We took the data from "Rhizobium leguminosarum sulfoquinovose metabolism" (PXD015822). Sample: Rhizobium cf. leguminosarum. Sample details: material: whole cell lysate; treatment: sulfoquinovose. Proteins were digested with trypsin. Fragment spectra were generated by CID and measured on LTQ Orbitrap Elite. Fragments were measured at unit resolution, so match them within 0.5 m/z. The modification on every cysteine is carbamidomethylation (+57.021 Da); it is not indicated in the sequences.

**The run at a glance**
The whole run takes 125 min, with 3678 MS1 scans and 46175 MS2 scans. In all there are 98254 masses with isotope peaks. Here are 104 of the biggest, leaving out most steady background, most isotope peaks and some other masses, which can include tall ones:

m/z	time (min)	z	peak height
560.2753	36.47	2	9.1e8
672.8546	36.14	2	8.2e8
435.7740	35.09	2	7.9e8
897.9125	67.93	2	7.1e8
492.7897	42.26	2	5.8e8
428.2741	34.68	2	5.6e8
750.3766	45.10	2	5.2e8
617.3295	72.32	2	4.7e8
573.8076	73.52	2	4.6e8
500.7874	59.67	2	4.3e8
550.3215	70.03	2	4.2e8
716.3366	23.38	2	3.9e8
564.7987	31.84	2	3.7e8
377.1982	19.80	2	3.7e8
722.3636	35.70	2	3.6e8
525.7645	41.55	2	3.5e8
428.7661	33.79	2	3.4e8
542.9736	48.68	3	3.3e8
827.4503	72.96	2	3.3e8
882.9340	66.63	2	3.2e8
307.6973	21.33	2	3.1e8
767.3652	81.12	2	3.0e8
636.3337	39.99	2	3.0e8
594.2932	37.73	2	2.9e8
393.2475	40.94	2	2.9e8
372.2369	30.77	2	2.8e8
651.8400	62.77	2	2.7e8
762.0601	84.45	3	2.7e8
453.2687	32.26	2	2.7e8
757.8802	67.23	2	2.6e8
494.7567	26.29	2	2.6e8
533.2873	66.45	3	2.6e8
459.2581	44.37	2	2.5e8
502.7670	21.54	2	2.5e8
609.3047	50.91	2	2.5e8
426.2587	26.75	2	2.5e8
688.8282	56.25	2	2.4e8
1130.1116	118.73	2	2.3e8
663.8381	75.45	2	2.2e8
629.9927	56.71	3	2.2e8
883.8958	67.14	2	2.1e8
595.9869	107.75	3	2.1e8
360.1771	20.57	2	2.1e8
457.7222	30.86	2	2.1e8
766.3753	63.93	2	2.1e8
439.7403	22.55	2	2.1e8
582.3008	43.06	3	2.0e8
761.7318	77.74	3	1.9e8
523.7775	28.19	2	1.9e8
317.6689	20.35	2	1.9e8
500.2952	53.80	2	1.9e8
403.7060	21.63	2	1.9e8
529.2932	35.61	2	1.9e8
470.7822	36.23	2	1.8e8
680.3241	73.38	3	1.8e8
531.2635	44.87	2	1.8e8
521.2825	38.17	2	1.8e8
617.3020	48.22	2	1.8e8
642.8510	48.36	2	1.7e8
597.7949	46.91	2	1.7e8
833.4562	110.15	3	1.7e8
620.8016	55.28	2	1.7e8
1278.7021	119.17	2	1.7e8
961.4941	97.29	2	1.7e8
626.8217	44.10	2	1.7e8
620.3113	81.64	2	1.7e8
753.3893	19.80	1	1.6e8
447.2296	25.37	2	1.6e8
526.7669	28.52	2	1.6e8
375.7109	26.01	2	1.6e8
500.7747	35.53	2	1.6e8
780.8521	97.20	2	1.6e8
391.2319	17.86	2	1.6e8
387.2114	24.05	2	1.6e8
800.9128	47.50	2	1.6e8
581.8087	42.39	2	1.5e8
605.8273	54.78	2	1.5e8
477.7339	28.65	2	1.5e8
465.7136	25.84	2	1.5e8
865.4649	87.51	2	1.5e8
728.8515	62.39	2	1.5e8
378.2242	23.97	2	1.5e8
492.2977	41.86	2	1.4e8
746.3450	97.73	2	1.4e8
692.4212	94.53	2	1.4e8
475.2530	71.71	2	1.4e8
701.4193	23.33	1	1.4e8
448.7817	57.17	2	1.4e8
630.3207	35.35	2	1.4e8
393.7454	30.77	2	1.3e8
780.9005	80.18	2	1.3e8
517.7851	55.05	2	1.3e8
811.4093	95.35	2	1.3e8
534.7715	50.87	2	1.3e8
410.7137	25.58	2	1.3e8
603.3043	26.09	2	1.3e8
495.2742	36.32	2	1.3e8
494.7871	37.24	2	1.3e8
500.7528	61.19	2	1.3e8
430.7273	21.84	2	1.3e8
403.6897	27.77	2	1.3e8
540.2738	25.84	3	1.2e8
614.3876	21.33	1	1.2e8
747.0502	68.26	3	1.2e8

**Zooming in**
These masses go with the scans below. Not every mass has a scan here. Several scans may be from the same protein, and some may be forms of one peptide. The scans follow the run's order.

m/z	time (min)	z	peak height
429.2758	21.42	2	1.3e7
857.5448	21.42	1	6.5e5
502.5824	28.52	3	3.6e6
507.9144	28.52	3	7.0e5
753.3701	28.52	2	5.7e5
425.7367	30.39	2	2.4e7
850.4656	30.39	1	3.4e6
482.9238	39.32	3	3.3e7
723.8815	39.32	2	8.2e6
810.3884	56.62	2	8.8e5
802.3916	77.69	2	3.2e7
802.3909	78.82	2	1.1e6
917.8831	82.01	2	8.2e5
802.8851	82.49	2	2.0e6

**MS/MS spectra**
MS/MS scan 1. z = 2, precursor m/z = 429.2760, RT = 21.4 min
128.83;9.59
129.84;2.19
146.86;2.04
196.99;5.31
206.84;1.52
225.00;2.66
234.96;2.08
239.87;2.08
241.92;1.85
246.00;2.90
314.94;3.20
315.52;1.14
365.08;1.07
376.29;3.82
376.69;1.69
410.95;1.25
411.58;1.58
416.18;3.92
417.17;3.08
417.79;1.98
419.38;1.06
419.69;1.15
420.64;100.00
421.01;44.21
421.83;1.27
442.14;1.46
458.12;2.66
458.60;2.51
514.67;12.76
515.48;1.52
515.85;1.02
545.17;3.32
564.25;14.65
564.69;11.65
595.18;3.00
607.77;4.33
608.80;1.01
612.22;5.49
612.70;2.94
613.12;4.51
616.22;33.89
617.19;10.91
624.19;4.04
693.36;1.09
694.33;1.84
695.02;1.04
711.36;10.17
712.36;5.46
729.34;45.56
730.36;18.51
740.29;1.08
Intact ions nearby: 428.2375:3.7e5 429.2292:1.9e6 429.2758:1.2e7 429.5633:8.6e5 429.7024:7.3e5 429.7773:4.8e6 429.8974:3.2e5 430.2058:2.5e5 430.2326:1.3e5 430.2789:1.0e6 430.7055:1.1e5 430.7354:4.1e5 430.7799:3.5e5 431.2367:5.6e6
Best hit: KLAEAVVK (very high, 98%)
Protein: a variant or close relative of DUF305 domain-containing protein (A4A59_25405, A0A154IE72, Rhizobium leguminosarum)
Fragment matches:
- 146.86: y1
- 225.00: b2-NH3
- 246.00: y2
- 416.18: y4
- 420.64: p-H2O²⁺
- 421.01: p-NH3²⁺
- 545.17: y5
- 595.18: b6-NH3
- 612.22: b6
- 616.22: y6
- 617.19: y6 iso1
- 711.36: b7
- 729.34: y7
- 730.36: y7 iso1

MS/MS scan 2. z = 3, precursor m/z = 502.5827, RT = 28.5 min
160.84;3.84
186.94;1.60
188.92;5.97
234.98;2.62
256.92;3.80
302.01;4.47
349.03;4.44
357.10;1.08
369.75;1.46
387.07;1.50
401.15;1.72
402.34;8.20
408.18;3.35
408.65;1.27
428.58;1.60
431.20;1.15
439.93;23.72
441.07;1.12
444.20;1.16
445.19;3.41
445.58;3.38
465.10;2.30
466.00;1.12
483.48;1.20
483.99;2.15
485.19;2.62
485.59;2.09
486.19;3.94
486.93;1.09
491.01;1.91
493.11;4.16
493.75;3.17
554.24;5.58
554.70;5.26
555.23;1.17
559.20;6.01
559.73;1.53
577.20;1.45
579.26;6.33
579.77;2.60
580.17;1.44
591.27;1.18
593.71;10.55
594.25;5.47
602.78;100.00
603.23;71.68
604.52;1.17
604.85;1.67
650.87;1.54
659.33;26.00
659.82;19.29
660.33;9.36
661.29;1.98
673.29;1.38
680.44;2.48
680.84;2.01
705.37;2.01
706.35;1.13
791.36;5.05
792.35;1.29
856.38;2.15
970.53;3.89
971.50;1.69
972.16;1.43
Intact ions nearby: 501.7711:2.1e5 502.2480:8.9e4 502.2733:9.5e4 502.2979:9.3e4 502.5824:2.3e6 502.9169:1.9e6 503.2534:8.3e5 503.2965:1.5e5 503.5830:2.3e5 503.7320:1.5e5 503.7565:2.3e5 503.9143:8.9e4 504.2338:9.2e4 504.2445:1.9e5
Best hit: GMIPHHQGAIDMAK (very high, 99%)
Protein: a variant or close relative of DUF305 domain-containing protein (A4A59_25405, A0A154IE72, Rhizobium leguminosarum)
Fragment matches:
- 188.92: b2
- 302.01: b3
- 349.03: y3
- 402.34: y11³⁺
- 439.93: y12³⁺
- 465.10: b9²⁺
- 485.59: y9²⁺
- 554.24: y10²⁺
- 559.20: y5-H2O
- 579.26: b11²⁺
- 593.71: y11-H2O²⁺
- 602.78: y11²⁺
- 659.33: y12²⁺
- 680.44: b13²⁺
- 705.37: y7
- 706.35: y7 iso1
- 970.53: y9
- 971.50: y9 iso1

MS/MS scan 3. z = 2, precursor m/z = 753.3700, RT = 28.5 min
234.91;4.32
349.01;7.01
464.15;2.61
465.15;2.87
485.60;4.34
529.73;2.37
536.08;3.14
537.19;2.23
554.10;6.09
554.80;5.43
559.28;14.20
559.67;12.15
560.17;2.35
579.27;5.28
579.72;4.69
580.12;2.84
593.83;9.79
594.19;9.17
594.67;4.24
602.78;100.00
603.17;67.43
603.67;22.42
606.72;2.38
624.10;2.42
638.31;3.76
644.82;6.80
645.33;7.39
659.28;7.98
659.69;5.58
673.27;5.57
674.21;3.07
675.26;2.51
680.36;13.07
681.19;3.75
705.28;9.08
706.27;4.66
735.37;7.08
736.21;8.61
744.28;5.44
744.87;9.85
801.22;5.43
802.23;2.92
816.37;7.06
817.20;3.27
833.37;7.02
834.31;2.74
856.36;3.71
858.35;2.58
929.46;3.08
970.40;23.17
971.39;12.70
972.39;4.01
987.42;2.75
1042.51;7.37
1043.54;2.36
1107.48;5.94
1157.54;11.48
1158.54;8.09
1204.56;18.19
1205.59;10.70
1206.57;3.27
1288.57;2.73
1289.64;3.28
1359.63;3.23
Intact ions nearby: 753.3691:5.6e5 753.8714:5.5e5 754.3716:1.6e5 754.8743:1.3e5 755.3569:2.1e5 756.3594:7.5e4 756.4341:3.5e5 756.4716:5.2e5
The same neutral mass as scan 2, at another charge and at about the same time. Shared peaks include scan 2's b13²⁺, y3, y7, y9, y11²⁺ and y12²⁺.
Best hit: GMIPHHQGAIDMAK (very high, 99%)
Protein: a variant or close relative of DUF305 domain-containing protein (A4A59_25405, A0A154IE72, Rhizobium leguminosarum)
Fragment matches:
- 349.01: y3
- 464.15: y4
- 536.08: b5
- 559.28: y5-H2O
- 593.83: y11-H2O²⁺
- 602.78: y11²⁺
- 645.33: a6
- 659.28: y12²⁺
- 673.27: b6
- 674.21: b6 iso1
- 680.36: b13²⁺
- 705.28: y7
- 706.27: y7 iso1
- 744.28: p-H2O²⁺
- 801.22: b7
- 802.23: b7 iso1
- 816.37: y8-NH3
- 817.20: y8-NH3 iso1
- 833.37: y8
- 834.31: y8 iso1
- 858.35: b8
- 929.46: b9
- 970.40: y9
- 971.39: y9 iso1
- 1042.51: b10
- 1043.54: b10 iso1
- 1107.48: y10
- 1157.54: b11
- 1158.54: b11 iso1
- 1204.56: y11
- 1205.59: y11 iso1
- 1288.57: b12
- 1359.63: b13

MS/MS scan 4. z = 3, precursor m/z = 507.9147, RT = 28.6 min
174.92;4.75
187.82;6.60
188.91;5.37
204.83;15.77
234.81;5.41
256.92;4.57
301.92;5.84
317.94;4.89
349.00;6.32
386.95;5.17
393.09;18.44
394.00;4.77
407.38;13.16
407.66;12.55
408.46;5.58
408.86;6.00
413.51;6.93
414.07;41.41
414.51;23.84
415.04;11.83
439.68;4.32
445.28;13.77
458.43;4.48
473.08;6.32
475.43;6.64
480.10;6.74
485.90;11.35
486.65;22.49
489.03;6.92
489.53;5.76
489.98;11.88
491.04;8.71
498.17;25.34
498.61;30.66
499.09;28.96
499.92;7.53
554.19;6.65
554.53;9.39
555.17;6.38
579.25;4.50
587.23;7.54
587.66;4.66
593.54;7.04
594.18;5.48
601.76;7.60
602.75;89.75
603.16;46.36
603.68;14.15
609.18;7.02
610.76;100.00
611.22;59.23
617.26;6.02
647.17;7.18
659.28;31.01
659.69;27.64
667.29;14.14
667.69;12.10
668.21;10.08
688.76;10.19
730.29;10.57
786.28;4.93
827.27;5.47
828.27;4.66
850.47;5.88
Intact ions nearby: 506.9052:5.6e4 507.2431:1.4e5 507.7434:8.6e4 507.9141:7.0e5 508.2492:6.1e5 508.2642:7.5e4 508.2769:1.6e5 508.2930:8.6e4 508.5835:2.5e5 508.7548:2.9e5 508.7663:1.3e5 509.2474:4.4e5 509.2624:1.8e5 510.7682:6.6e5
Compared with scan 2, this peptide measures about 16.00 Da heavier. Shared peaks include that scan's y9²⁺, y10²⁺, y11²⁺ and y12²⁺. Moved by the same mass, divided by the ion's charge: that scan's b11²⁺ to 587.23, b13²⁺ to 688.76.
Best hit: GM(+15.99)IPHHQGAIDMAK (high, 90%)
Protein: a variant or close relative of DUF305 domain-containing protein (A4A59_25405, A0A154IE72, Rhizobium leguminosarum)
Fragment matches:
- 485.90: y9²⁺
- 554.53: y10²⁺
- 587.23: b11²⁺
- 602.75: y11²⁺
- 659.28: y12²⁺
- 688.76: b13²⁺

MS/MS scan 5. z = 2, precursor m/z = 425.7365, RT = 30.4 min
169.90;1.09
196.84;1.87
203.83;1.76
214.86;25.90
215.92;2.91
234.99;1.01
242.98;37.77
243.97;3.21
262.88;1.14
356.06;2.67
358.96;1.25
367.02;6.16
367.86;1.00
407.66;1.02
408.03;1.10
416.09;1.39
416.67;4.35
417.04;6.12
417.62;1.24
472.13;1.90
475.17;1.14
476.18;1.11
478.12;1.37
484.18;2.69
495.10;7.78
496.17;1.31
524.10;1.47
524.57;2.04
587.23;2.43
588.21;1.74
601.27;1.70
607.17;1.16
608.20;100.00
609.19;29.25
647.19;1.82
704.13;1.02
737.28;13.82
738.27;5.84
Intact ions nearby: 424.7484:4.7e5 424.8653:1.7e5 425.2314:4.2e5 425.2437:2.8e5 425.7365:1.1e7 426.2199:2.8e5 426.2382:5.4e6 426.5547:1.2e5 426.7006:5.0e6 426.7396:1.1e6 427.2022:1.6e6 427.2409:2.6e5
Best hit: IELQYGK (very high, 99%)
Protein: DUF305 domain-containing protein (A4A59_25405, A0A154IE72, Rhizobium leguminosarum)
Fragment matches:
- 214.86: a2
- 242.98: b2
- 356.06: b3
- 367.02: y3
- 367.86: y3 iso1
- 416.67: p-H2O²⁺
- 484.18: b4
- 495.10: y4
- 496.17: y4 iso1
- 608.20: y5
- 609.19: y5 iso1
- 737.28: y6
- 738.27: y6 iso1

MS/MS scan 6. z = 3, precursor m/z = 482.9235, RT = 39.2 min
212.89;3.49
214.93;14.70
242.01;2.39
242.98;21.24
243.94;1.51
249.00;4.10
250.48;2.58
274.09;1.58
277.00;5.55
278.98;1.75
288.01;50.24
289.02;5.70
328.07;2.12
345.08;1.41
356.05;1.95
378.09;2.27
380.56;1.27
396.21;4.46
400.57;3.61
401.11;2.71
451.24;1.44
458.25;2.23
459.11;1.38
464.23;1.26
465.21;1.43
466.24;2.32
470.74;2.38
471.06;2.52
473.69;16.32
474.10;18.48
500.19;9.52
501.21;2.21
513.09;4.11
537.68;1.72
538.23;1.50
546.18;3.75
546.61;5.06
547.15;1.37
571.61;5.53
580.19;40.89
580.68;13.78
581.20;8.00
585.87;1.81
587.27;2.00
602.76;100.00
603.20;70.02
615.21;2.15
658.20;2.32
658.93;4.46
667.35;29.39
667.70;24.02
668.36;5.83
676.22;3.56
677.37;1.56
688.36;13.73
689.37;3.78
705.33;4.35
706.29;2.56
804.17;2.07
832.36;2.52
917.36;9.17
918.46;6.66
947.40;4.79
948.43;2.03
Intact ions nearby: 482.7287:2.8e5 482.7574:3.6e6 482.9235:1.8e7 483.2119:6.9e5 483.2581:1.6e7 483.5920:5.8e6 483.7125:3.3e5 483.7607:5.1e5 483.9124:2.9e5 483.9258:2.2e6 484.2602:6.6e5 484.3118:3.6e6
Best hit: IELQYGKDPDIR (very high, 99%)
Protein: DUF305 domain-containing protein (A4A59_25405, A0A154IE72, Rhizobium leguminosarum)
Fragment matches:
- 214.93: a2
- 242.98: b2
- 288.01: y2
- 328.07: a3
- 400.57: y7²⁺
- 474.10: b8²⁺
- 500.19: y4
- 501.21: y4 iso1
- 546.18: y9²⁺
- 580.19: b10²⁺
- 602.76: y10²⁺
- 615.21: y5
- 667.35: y11²⁺
- 832.36: b7
- 947.40: b8
- 948.43: b8 iso1

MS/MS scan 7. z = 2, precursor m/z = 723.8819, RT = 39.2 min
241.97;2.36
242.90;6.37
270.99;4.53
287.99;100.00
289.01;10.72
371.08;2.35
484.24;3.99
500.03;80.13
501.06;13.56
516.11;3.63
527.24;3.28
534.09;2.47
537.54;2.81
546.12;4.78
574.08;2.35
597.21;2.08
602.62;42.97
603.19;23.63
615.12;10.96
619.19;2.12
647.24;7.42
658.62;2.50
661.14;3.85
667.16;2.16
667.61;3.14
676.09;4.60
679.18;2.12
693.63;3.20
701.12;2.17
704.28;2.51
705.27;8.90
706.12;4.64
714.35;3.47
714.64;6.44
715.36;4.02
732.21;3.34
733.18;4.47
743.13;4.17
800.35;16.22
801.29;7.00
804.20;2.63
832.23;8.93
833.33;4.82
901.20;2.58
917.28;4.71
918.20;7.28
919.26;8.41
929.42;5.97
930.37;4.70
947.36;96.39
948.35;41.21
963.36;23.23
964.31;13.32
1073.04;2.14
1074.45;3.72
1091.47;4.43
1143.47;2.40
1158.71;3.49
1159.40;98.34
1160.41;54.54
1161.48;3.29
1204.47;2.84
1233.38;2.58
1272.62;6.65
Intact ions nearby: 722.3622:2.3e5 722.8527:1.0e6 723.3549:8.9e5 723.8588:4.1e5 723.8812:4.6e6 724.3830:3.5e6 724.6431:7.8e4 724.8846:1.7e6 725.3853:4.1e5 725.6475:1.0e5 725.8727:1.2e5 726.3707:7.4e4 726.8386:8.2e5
The same neutral mass as scan 6, in a different charge state and at about the same time. Shared peaks include scan 6's b7, b8, y2, y4, y5, y9²⁺, y10²⁺ and y11²⁺.
Best hit: IELQYGKDPDIR (very high, 99%)
Protein: DUF305 domain-containing protein (A4A59_25405, A0A154IE72, Rhizobium leguminosarum)
Fragment matches:
- 242.90: b2
- 270.99: y2-NH3
- 287.99: y2
- 484.24: b4
- 500.03: y4
- 501.06: y4 iso1
- 546.12: y9²⁺
- 597.21: y5-H2O
- 602.62: y10²⁺
- 615.12: y5
- 619.19: a5
- 647.24: b5
- 667.16: y11²⁺
- 704.28: b6
- 743.13: y6
- 800.35: y7
- 801.29: y7 iso1
- 832.23: b7
- 833.33: b7 iso1
- 919.26: a8
- 929.42: b8-H2O
- 947.36: b8
- 948.35: b8 iso1
- 963.36: y8
- 964.31: y8 iso1
- 1074.45: y9-NH3
- 1091.47: y9
- 1159.40: b10
- 1160.41: b10 iso1
- 1204.47: y10
- 1272.62: b11

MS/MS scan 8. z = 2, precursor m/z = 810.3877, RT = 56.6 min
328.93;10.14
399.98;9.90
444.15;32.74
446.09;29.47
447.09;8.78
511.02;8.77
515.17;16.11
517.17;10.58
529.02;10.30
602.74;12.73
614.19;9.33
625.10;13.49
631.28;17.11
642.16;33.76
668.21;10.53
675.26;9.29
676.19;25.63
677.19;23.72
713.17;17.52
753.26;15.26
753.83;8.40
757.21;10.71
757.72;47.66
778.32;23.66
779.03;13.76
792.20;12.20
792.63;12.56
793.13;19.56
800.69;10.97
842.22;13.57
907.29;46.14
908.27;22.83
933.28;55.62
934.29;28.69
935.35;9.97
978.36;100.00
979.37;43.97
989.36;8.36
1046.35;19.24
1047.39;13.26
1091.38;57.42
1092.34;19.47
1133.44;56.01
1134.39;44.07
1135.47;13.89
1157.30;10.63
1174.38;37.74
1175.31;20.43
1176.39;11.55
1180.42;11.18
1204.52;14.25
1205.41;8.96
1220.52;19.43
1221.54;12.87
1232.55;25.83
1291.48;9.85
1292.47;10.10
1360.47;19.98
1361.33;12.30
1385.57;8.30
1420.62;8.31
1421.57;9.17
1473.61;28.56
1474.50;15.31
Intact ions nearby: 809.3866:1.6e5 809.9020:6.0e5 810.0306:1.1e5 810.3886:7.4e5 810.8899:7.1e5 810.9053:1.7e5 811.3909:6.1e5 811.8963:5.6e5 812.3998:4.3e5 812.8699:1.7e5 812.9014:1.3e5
Best hit: AQEAEIAEM(+15.99)NAWLK (very high, 99%)
Protein: DUF305 domain-containing protein (A4A59_25405, A0A154IE72, Rhizobium leguminosarum)
Fragment matches:
- 328.93: b3
- 399.98: b4
- 446.09: y3
- 447.09: y3 iso1
- 511.02: b5-H2O
- 517.17: y4
- 529.02: b5
- 614.19: a6 or y5-NH3
- 625.10: b6-NH3
- 631.28: y5
- 642.16: b6
- 713.17: b7
- 778.32: y6
- 842.22: b8
- 907.29: y7
- 908.27: y7 iso1
- 978.36: y8
- 979.37: y8 iso1
- 989.36: b9
- 1091.38: y9
- 1092.34: y9 iso1
- 1157.30: b11-NH3
- 1174.38: b11
- 1175.31: b11 iso1
- 1220.52: y10
- 1221.54: y10 iso1
- 1291.48: y11
- 1360.47: b12
- 1361.33: b12 iso1
- 1420.62: y12
- 1421.57: y12 iso1
- 1473.61: b13
- 1474.50: b13 iso1

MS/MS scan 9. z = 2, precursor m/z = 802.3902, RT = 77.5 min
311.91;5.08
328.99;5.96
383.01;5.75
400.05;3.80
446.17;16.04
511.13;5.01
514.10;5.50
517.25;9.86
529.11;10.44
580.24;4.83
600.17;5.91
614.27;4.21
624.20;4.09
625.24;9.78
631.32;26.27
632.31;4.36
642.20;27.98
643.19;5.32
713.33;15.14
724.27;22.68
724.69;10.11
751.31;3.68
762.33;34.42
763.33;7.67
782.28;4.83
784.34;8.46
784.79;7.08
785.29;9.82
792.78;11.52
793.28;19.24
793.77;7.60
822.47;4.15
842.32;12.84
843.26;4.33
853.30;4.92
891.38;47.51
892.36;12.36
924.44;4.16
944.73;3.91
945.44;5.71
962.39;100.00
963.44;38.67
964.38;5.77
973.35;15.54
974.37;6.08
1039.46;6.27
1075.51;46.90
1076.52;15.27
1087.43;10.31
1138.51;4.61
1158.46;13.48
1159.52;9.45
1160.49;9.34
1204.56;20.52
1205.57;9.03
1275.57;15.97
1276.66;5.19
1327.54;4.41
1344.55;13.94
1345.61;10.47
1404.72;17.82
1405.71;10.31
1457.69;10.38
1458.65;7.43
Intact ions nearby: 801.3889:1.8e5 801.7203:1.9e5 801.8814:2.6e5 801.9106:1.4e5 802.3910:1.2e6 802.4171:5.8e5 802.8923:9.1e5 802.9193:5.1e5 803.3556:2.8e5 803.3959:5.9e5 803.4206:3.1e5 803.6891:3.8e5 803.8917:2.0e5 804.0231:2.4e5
Against scan 8, this peptide measures about 15.99 Da lighter. Recurring here: that scan's b3, b4, b5, b6, b7, b8, y4 and y5. Moved by the same mass: scan 8's b9 to 973.35, b11 to 1158.46, b12 to 1344.55, b13 to 1457.69, y6 to 762.33.
Best hit: AQEAEIAEMNAWLK (very high, 99%)
Protein: DUF305 domain-containing protein (A4A59_25405, A0A154IE72, Rhizobium leguminosarum)
Fragment matches:
- 328.99: b3
- 383.01: b4-NH3
- 400.05: b4
- 446.17: y3 or y7²⁺
- 511.13: b5-H2O
- 517.25: y4
- 529.11: b5
- 624.20: b6-H2O
- 625.24: b6-NH3
- 631.32: y5
- 632.31: y5 iso1
- 642.20: b6
- 643.19: b6 iso1
- 713.33: b7
- 762.33: y6
- 763.33: y6 iso1
- 793.28: p-H2O²⁺
- 842.32: b8
- 843.26: b8 iso1
- 891.38: y7
- 892.36: y7 iso1
- 962.39: y8
- 963.44: y8 iso1
- 973.35: b9
- 974.37: b9 iso1
- 1075.51: y9
- 1076.52: y9 iso1
- 1087.43: b10
- 1158.46: b11
- 1159.52: b11 iso1
- 1204.56: y10
- 1205.57: y10 iso1
- 1275.57: y11
- 1276.66: y11 iso1
- 1327.54: b12-NH3
- 1344.55: b12
- 1345.61: b12 iso1
- 1404.72: y12
- 1405.71: y12 iso1
- 1457.69: b13
- 1458.65: b13 iso1

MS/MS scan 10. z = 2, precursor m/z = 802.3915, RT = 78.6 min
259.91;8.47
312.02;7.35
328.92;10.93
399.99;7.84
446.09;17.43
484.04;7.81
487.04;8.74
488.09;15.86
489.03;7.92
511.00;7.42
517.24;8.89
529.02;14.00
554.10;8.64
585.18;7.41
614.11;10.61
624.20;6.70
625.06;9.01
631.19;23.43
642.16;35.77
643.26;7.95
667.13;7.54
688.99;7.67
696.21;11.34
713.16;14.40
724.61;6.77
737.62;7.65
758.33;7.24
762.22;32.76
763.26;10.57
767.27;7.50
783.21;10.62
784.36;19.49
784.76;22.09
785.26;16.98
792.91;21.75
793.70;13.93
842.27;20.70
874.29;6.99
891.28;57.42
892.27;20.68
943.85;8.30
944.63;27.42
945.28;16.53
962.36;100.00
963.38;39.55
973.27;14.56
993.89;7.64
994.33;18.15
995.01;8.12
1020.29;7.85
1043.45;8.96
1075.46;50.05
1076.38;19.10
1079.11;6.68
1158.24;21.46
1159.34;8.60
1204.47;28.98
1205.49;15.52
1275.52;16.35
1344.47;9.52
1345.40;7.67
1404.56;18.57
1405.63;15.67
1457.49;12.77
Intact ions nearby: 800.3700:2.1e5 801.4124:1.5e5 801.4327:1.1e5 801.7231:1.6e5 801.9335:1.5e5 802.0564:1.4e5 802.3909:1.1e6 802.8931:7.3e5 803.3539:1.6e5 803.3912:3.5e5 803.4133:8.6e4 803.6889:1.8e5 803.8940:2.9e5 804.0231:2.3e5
The same precursor as scan 9. The peaks in common include that scan's y5, y6, y7, y8, y9, y10, y11 and y12.
Best hit: AQEAEIAEMNAWLK (very high, 99%)
Protein: DUF305 domain-containing protein (A4A59_25405, A0A154IE72, Rhizobium leguminosarum)
Fragment matches:
- 312.02: b3-NH3
- 328.92: b3
- 399.99: b4
- 446.09: y3 or y7²⁺
- 511.00: b5-H2O
- 517.24: y4
- 529.02: b5
- 614.11: a6 or y5-NH3
- 624.20: b6-H2O
- 625.06: b6-NH3
- 631.19: y5
- 642.16: b6
- 643.26: b6 iso1
- 696.21: b7-NH3
- 713.16: b7
- 762.22: y6
- 763.26: y6 iso1
- 767.27: y13²⁺
- 842.27: b8
- 874.29: y7-NH3
- 891.28: y7
- 892.27: y7 iso1
- 945.28: y8-NH3 or a9
- 962.36: y8
- 963.38: y8 iso1
- 973.27: b9
- 1075.46: y9
- 1076.38: y9 iso1
- 1158.24: b11
- 1159.34: b11 iso1
- 1204.47: y10
- 1205.49: y10 iso1
- 1275.52: y11
- 1344.47: b12
- 1345.40: b12 iso1
- 1404.56: y12
- 1405.63: y12 iso1
- 1457.49: b13

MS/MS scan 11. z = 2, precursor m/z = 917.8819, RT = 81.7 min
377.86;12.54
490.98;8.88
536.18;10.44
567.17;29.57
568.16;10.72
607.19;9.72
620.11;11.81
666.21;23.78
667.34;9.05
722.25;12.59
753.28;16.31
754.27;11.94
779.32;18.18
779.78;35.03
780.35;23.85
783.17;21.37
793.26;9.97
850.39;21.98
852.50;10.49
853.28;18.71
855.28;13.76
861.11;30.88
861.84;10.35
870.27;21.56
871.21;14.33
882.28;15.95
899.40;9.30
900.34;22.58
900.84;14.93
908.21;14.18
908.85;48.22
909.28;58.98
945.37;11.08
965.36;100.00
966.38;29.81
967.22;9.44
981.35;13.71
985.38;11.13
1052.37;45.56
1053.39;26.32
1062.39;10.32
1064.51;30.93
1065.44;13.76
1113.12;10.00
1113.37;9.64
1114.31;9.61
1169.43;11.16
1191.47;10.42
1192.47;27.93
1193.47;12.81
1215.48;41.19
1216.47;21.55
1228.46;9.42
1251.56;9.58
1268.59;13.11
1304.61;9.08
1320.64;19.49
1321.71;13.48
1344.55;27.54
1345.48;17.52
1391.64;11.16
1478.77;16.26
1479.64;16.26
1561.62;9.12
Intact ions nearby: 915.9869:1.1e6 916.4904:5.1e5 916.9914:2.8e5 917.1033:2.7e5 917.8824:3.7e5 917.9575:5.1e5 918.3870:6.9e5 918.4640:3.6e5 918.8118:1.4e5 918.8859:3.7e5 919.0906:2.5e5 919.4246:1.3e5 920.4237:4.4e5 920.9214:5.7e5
Best hit: DMMIEYSGDADADFVR (very high, 99%)
Protein: DUF305 domain-containing protein (A4A59_25405, A0A154IE72, Rhizobium leguminosarum)
Fragment matches:
- 536.18: y4
- 607.19: y5
- 620.11: b5
- 722.25: y6
- 783.17: b6
- 793.26: y7
- 870.27: b7
- 871.21: b7 iso1
- 908.21: y8
- 908.85: p-H2O²⁺
- 965.36: y9
- 966.38: y9 iso1
- 1052.37: y10
- 1053.39: y10 iso1
- 1113.37: b10
- 1215.48: y11
- 1216.47: y11 iso1
- 1228.46: b11
- 1344.55: y12
- 1345.48: y12 iso1
- 1561.62: b14

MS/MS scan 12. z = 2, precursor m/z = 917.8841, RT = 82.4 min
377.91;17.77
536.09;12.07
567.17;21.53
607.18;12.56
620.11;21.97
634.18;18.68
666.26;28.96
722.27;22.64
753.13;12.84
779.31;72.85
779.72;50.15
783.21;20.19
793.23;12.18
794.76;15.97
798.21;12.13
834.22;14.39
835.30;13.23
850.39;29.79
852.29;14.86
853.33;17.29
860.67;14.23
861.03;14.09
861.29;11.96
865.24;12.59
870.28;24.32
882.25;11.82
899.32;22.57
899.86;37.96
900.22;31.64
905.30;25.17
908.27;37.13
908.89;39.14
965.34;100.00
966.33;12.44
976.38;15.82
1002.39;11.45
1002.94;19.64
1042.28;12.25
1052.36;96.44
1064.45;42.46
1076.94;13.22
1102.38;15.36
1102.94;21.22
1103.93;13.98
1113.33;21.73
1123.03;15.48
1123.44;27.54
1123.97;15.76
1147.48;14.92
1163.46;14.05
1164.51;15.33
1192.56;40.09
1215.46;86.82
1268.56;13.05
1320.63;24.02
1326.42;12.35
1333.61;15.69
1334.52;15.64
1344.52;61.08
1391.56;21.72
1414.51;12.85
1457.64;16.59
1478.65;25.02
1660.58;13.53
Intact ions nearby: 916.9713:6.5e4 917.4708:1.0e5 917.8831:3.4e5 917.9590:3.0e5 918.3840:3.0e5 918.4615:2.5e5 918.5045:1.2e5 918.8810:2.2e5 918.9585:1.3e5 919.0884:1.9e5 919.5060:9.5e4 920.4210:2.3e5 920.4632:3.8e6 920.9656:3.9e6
Same precursor as scan 11. Shared peaks include scan 11's y5, y6, y7, y8, y9, y10, y11 and y12.
Best hit: DMMIEYSGDADADFVR (very high, 99%)
Protein: DUF305 domain-containing protein (A4A59_25405, A0A154IE72, Rhizobium leguminosarum)
Fragment matches:
- 377.91: b3
- 536.09: y4
- 607.18: y5
- 620.11: b5
- 722.27: y6
- 783.21: b6
- 793.23: y7
- 794.76: y14²⁺
- 852.29: b7-H2O
- 870.28: b7
- 899.32: a8
- 908.27: y8
- 908.89: p-H2O²⁺
- 965.34: y9
- 966.33: y9 iso1
- 1042.28: b9
- 1052.36: y10
- 1113.33: b10
- 1215.46: y11
- 1344.52: y12
- 1414.51: b13
- 1457.64: y13
- 1660.58: b15

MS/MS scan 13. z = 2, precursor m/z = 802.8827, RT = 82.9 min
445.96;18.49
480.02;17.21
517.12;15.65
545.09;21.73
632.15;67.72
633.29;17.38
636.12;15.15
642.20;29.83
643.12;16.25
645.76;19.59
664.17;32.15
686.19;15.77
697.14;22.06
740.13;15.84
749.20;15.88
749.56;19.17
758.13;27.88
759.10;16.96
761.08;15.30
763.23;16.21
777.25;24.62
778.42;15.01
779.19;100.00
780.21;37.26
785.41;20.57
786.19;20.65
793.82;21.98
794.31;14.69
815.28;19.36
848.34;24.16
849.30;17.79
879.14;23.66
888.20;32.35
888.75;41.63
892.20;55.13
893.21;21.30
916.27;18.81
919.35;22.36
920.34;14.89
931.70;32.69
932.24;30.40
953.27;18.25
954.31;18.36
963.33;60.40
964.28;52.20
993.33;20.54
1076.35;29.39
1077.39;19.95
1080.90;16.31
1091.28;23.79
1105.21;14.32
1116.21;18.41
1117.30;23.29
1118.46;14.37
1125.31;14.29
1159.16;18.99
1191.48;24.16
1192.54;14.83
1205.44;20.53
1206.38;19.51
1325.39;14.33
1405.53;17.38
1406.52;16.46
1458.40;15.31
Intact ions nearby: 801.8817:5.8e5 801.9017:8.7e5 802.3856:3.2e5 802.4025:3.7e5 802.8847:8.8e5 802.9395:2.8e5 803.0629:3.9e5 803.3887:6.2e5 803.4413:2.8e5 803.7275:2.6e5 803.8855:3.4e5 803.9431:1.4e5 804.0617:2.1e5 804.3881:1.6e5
Compared with scan 8, this peptide measures about 15.01 Da lighter. Shared peaks include scan 8's b6 and y4. Moved by the same mass: scan 8's b13 to 1458.40, y6 to 763.23, y7 to 892.20, y8 to 963.33, y9 to 1076.35.
Best hit: AQEAEIAEMN(+0.98)AWLK (very high, 98%)
Protein: DUF305 domain-containing protein (A4A59_25405, A0A154IE72, Rhizobium leguminosarum)
Fragment matches:
- 517.12: y4
- 632.15: y5
- 633.29: y5 iso1
- 642.20: b6
- 643.12: b6 iso1
- 763.23: y6
- 793.82: p-H2O²⁺
- 892.20: y7
- 893.21: y7 iso1
- 963.33: y8
- 1076.35: y9
- 1077.39: y9 iso1
- 1205.44: y10
- 1206.38: y10 iso1
- 1405.53: y12
- 1406.52: y12 iso1
- 1458.40: b13

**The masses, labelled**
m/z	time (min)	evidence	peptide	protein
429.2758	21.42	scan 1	KLAEAVVK	a variant or close relative of DUF305 domain-containing protein (A0A154IE72)
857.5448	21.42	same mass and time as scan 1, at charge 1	KLAEAVVK	a variant or close relative of DUF305 domain-containing protein (A0A154IE72)
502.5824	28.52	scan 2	GMIPHHQGAIDMAK	a variant or close relative of DUF305 domain-containing protein (A0A154IE72)
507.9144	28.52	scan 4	GM(+15.99)IPHHQGAIDMAK	a variant or close relative of DUF305 domain-containing protein (A0A154IE72)
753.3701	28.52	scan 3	GMIPHHQGAIDMAK	a variant or close relative of DUF305 domain-containing protein (A0A154IE72)
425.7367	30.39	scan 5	IELQYGK	DUF305 domain-containing protein (A0A154IE72)
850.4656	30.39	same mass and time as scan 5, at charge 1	IELQYGK	DUF305 domain-containing protein (A0A154IE72)
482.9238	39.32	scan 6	IELQYGKDPDIR	DUF305 domain-containing protein (A0A154IE72)
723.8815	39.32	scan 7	IELQYGKDPDIR	DUF305 domain-containing protein (A0A154IE72)
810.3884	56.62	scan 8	AQEAEIAEM(+15.99)NAWLK	DUF305 domain-containing protein (A0A154IE72)
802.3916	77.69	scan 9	AQEAEIAEMNAWLK	DUF305 domain-containing protein (A0A154IE72)
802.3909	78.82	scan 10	AQEAEIAEMNAWLK	DUF305 domain-containing protein (A0A154IE72)
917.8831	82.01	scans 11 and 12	DMMIEYSGDADADFVR	DUF305 domain-containing protein (A0A154IE72)
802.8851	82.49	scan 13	AQEAEIAEMN(+0.98)AWLK	DUF305 domain-containing protein (A0A154IE72)

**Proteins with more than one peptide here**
- Scans 1, 2, 3, 4, 5, 6, 7, 8, 9, 10, 11, 12 and 13: 6 peptides of DUF305 domain-containing protein (A4A59_25405, A0A154IE72, Rhizobium leguminosarum) or of its close relatives.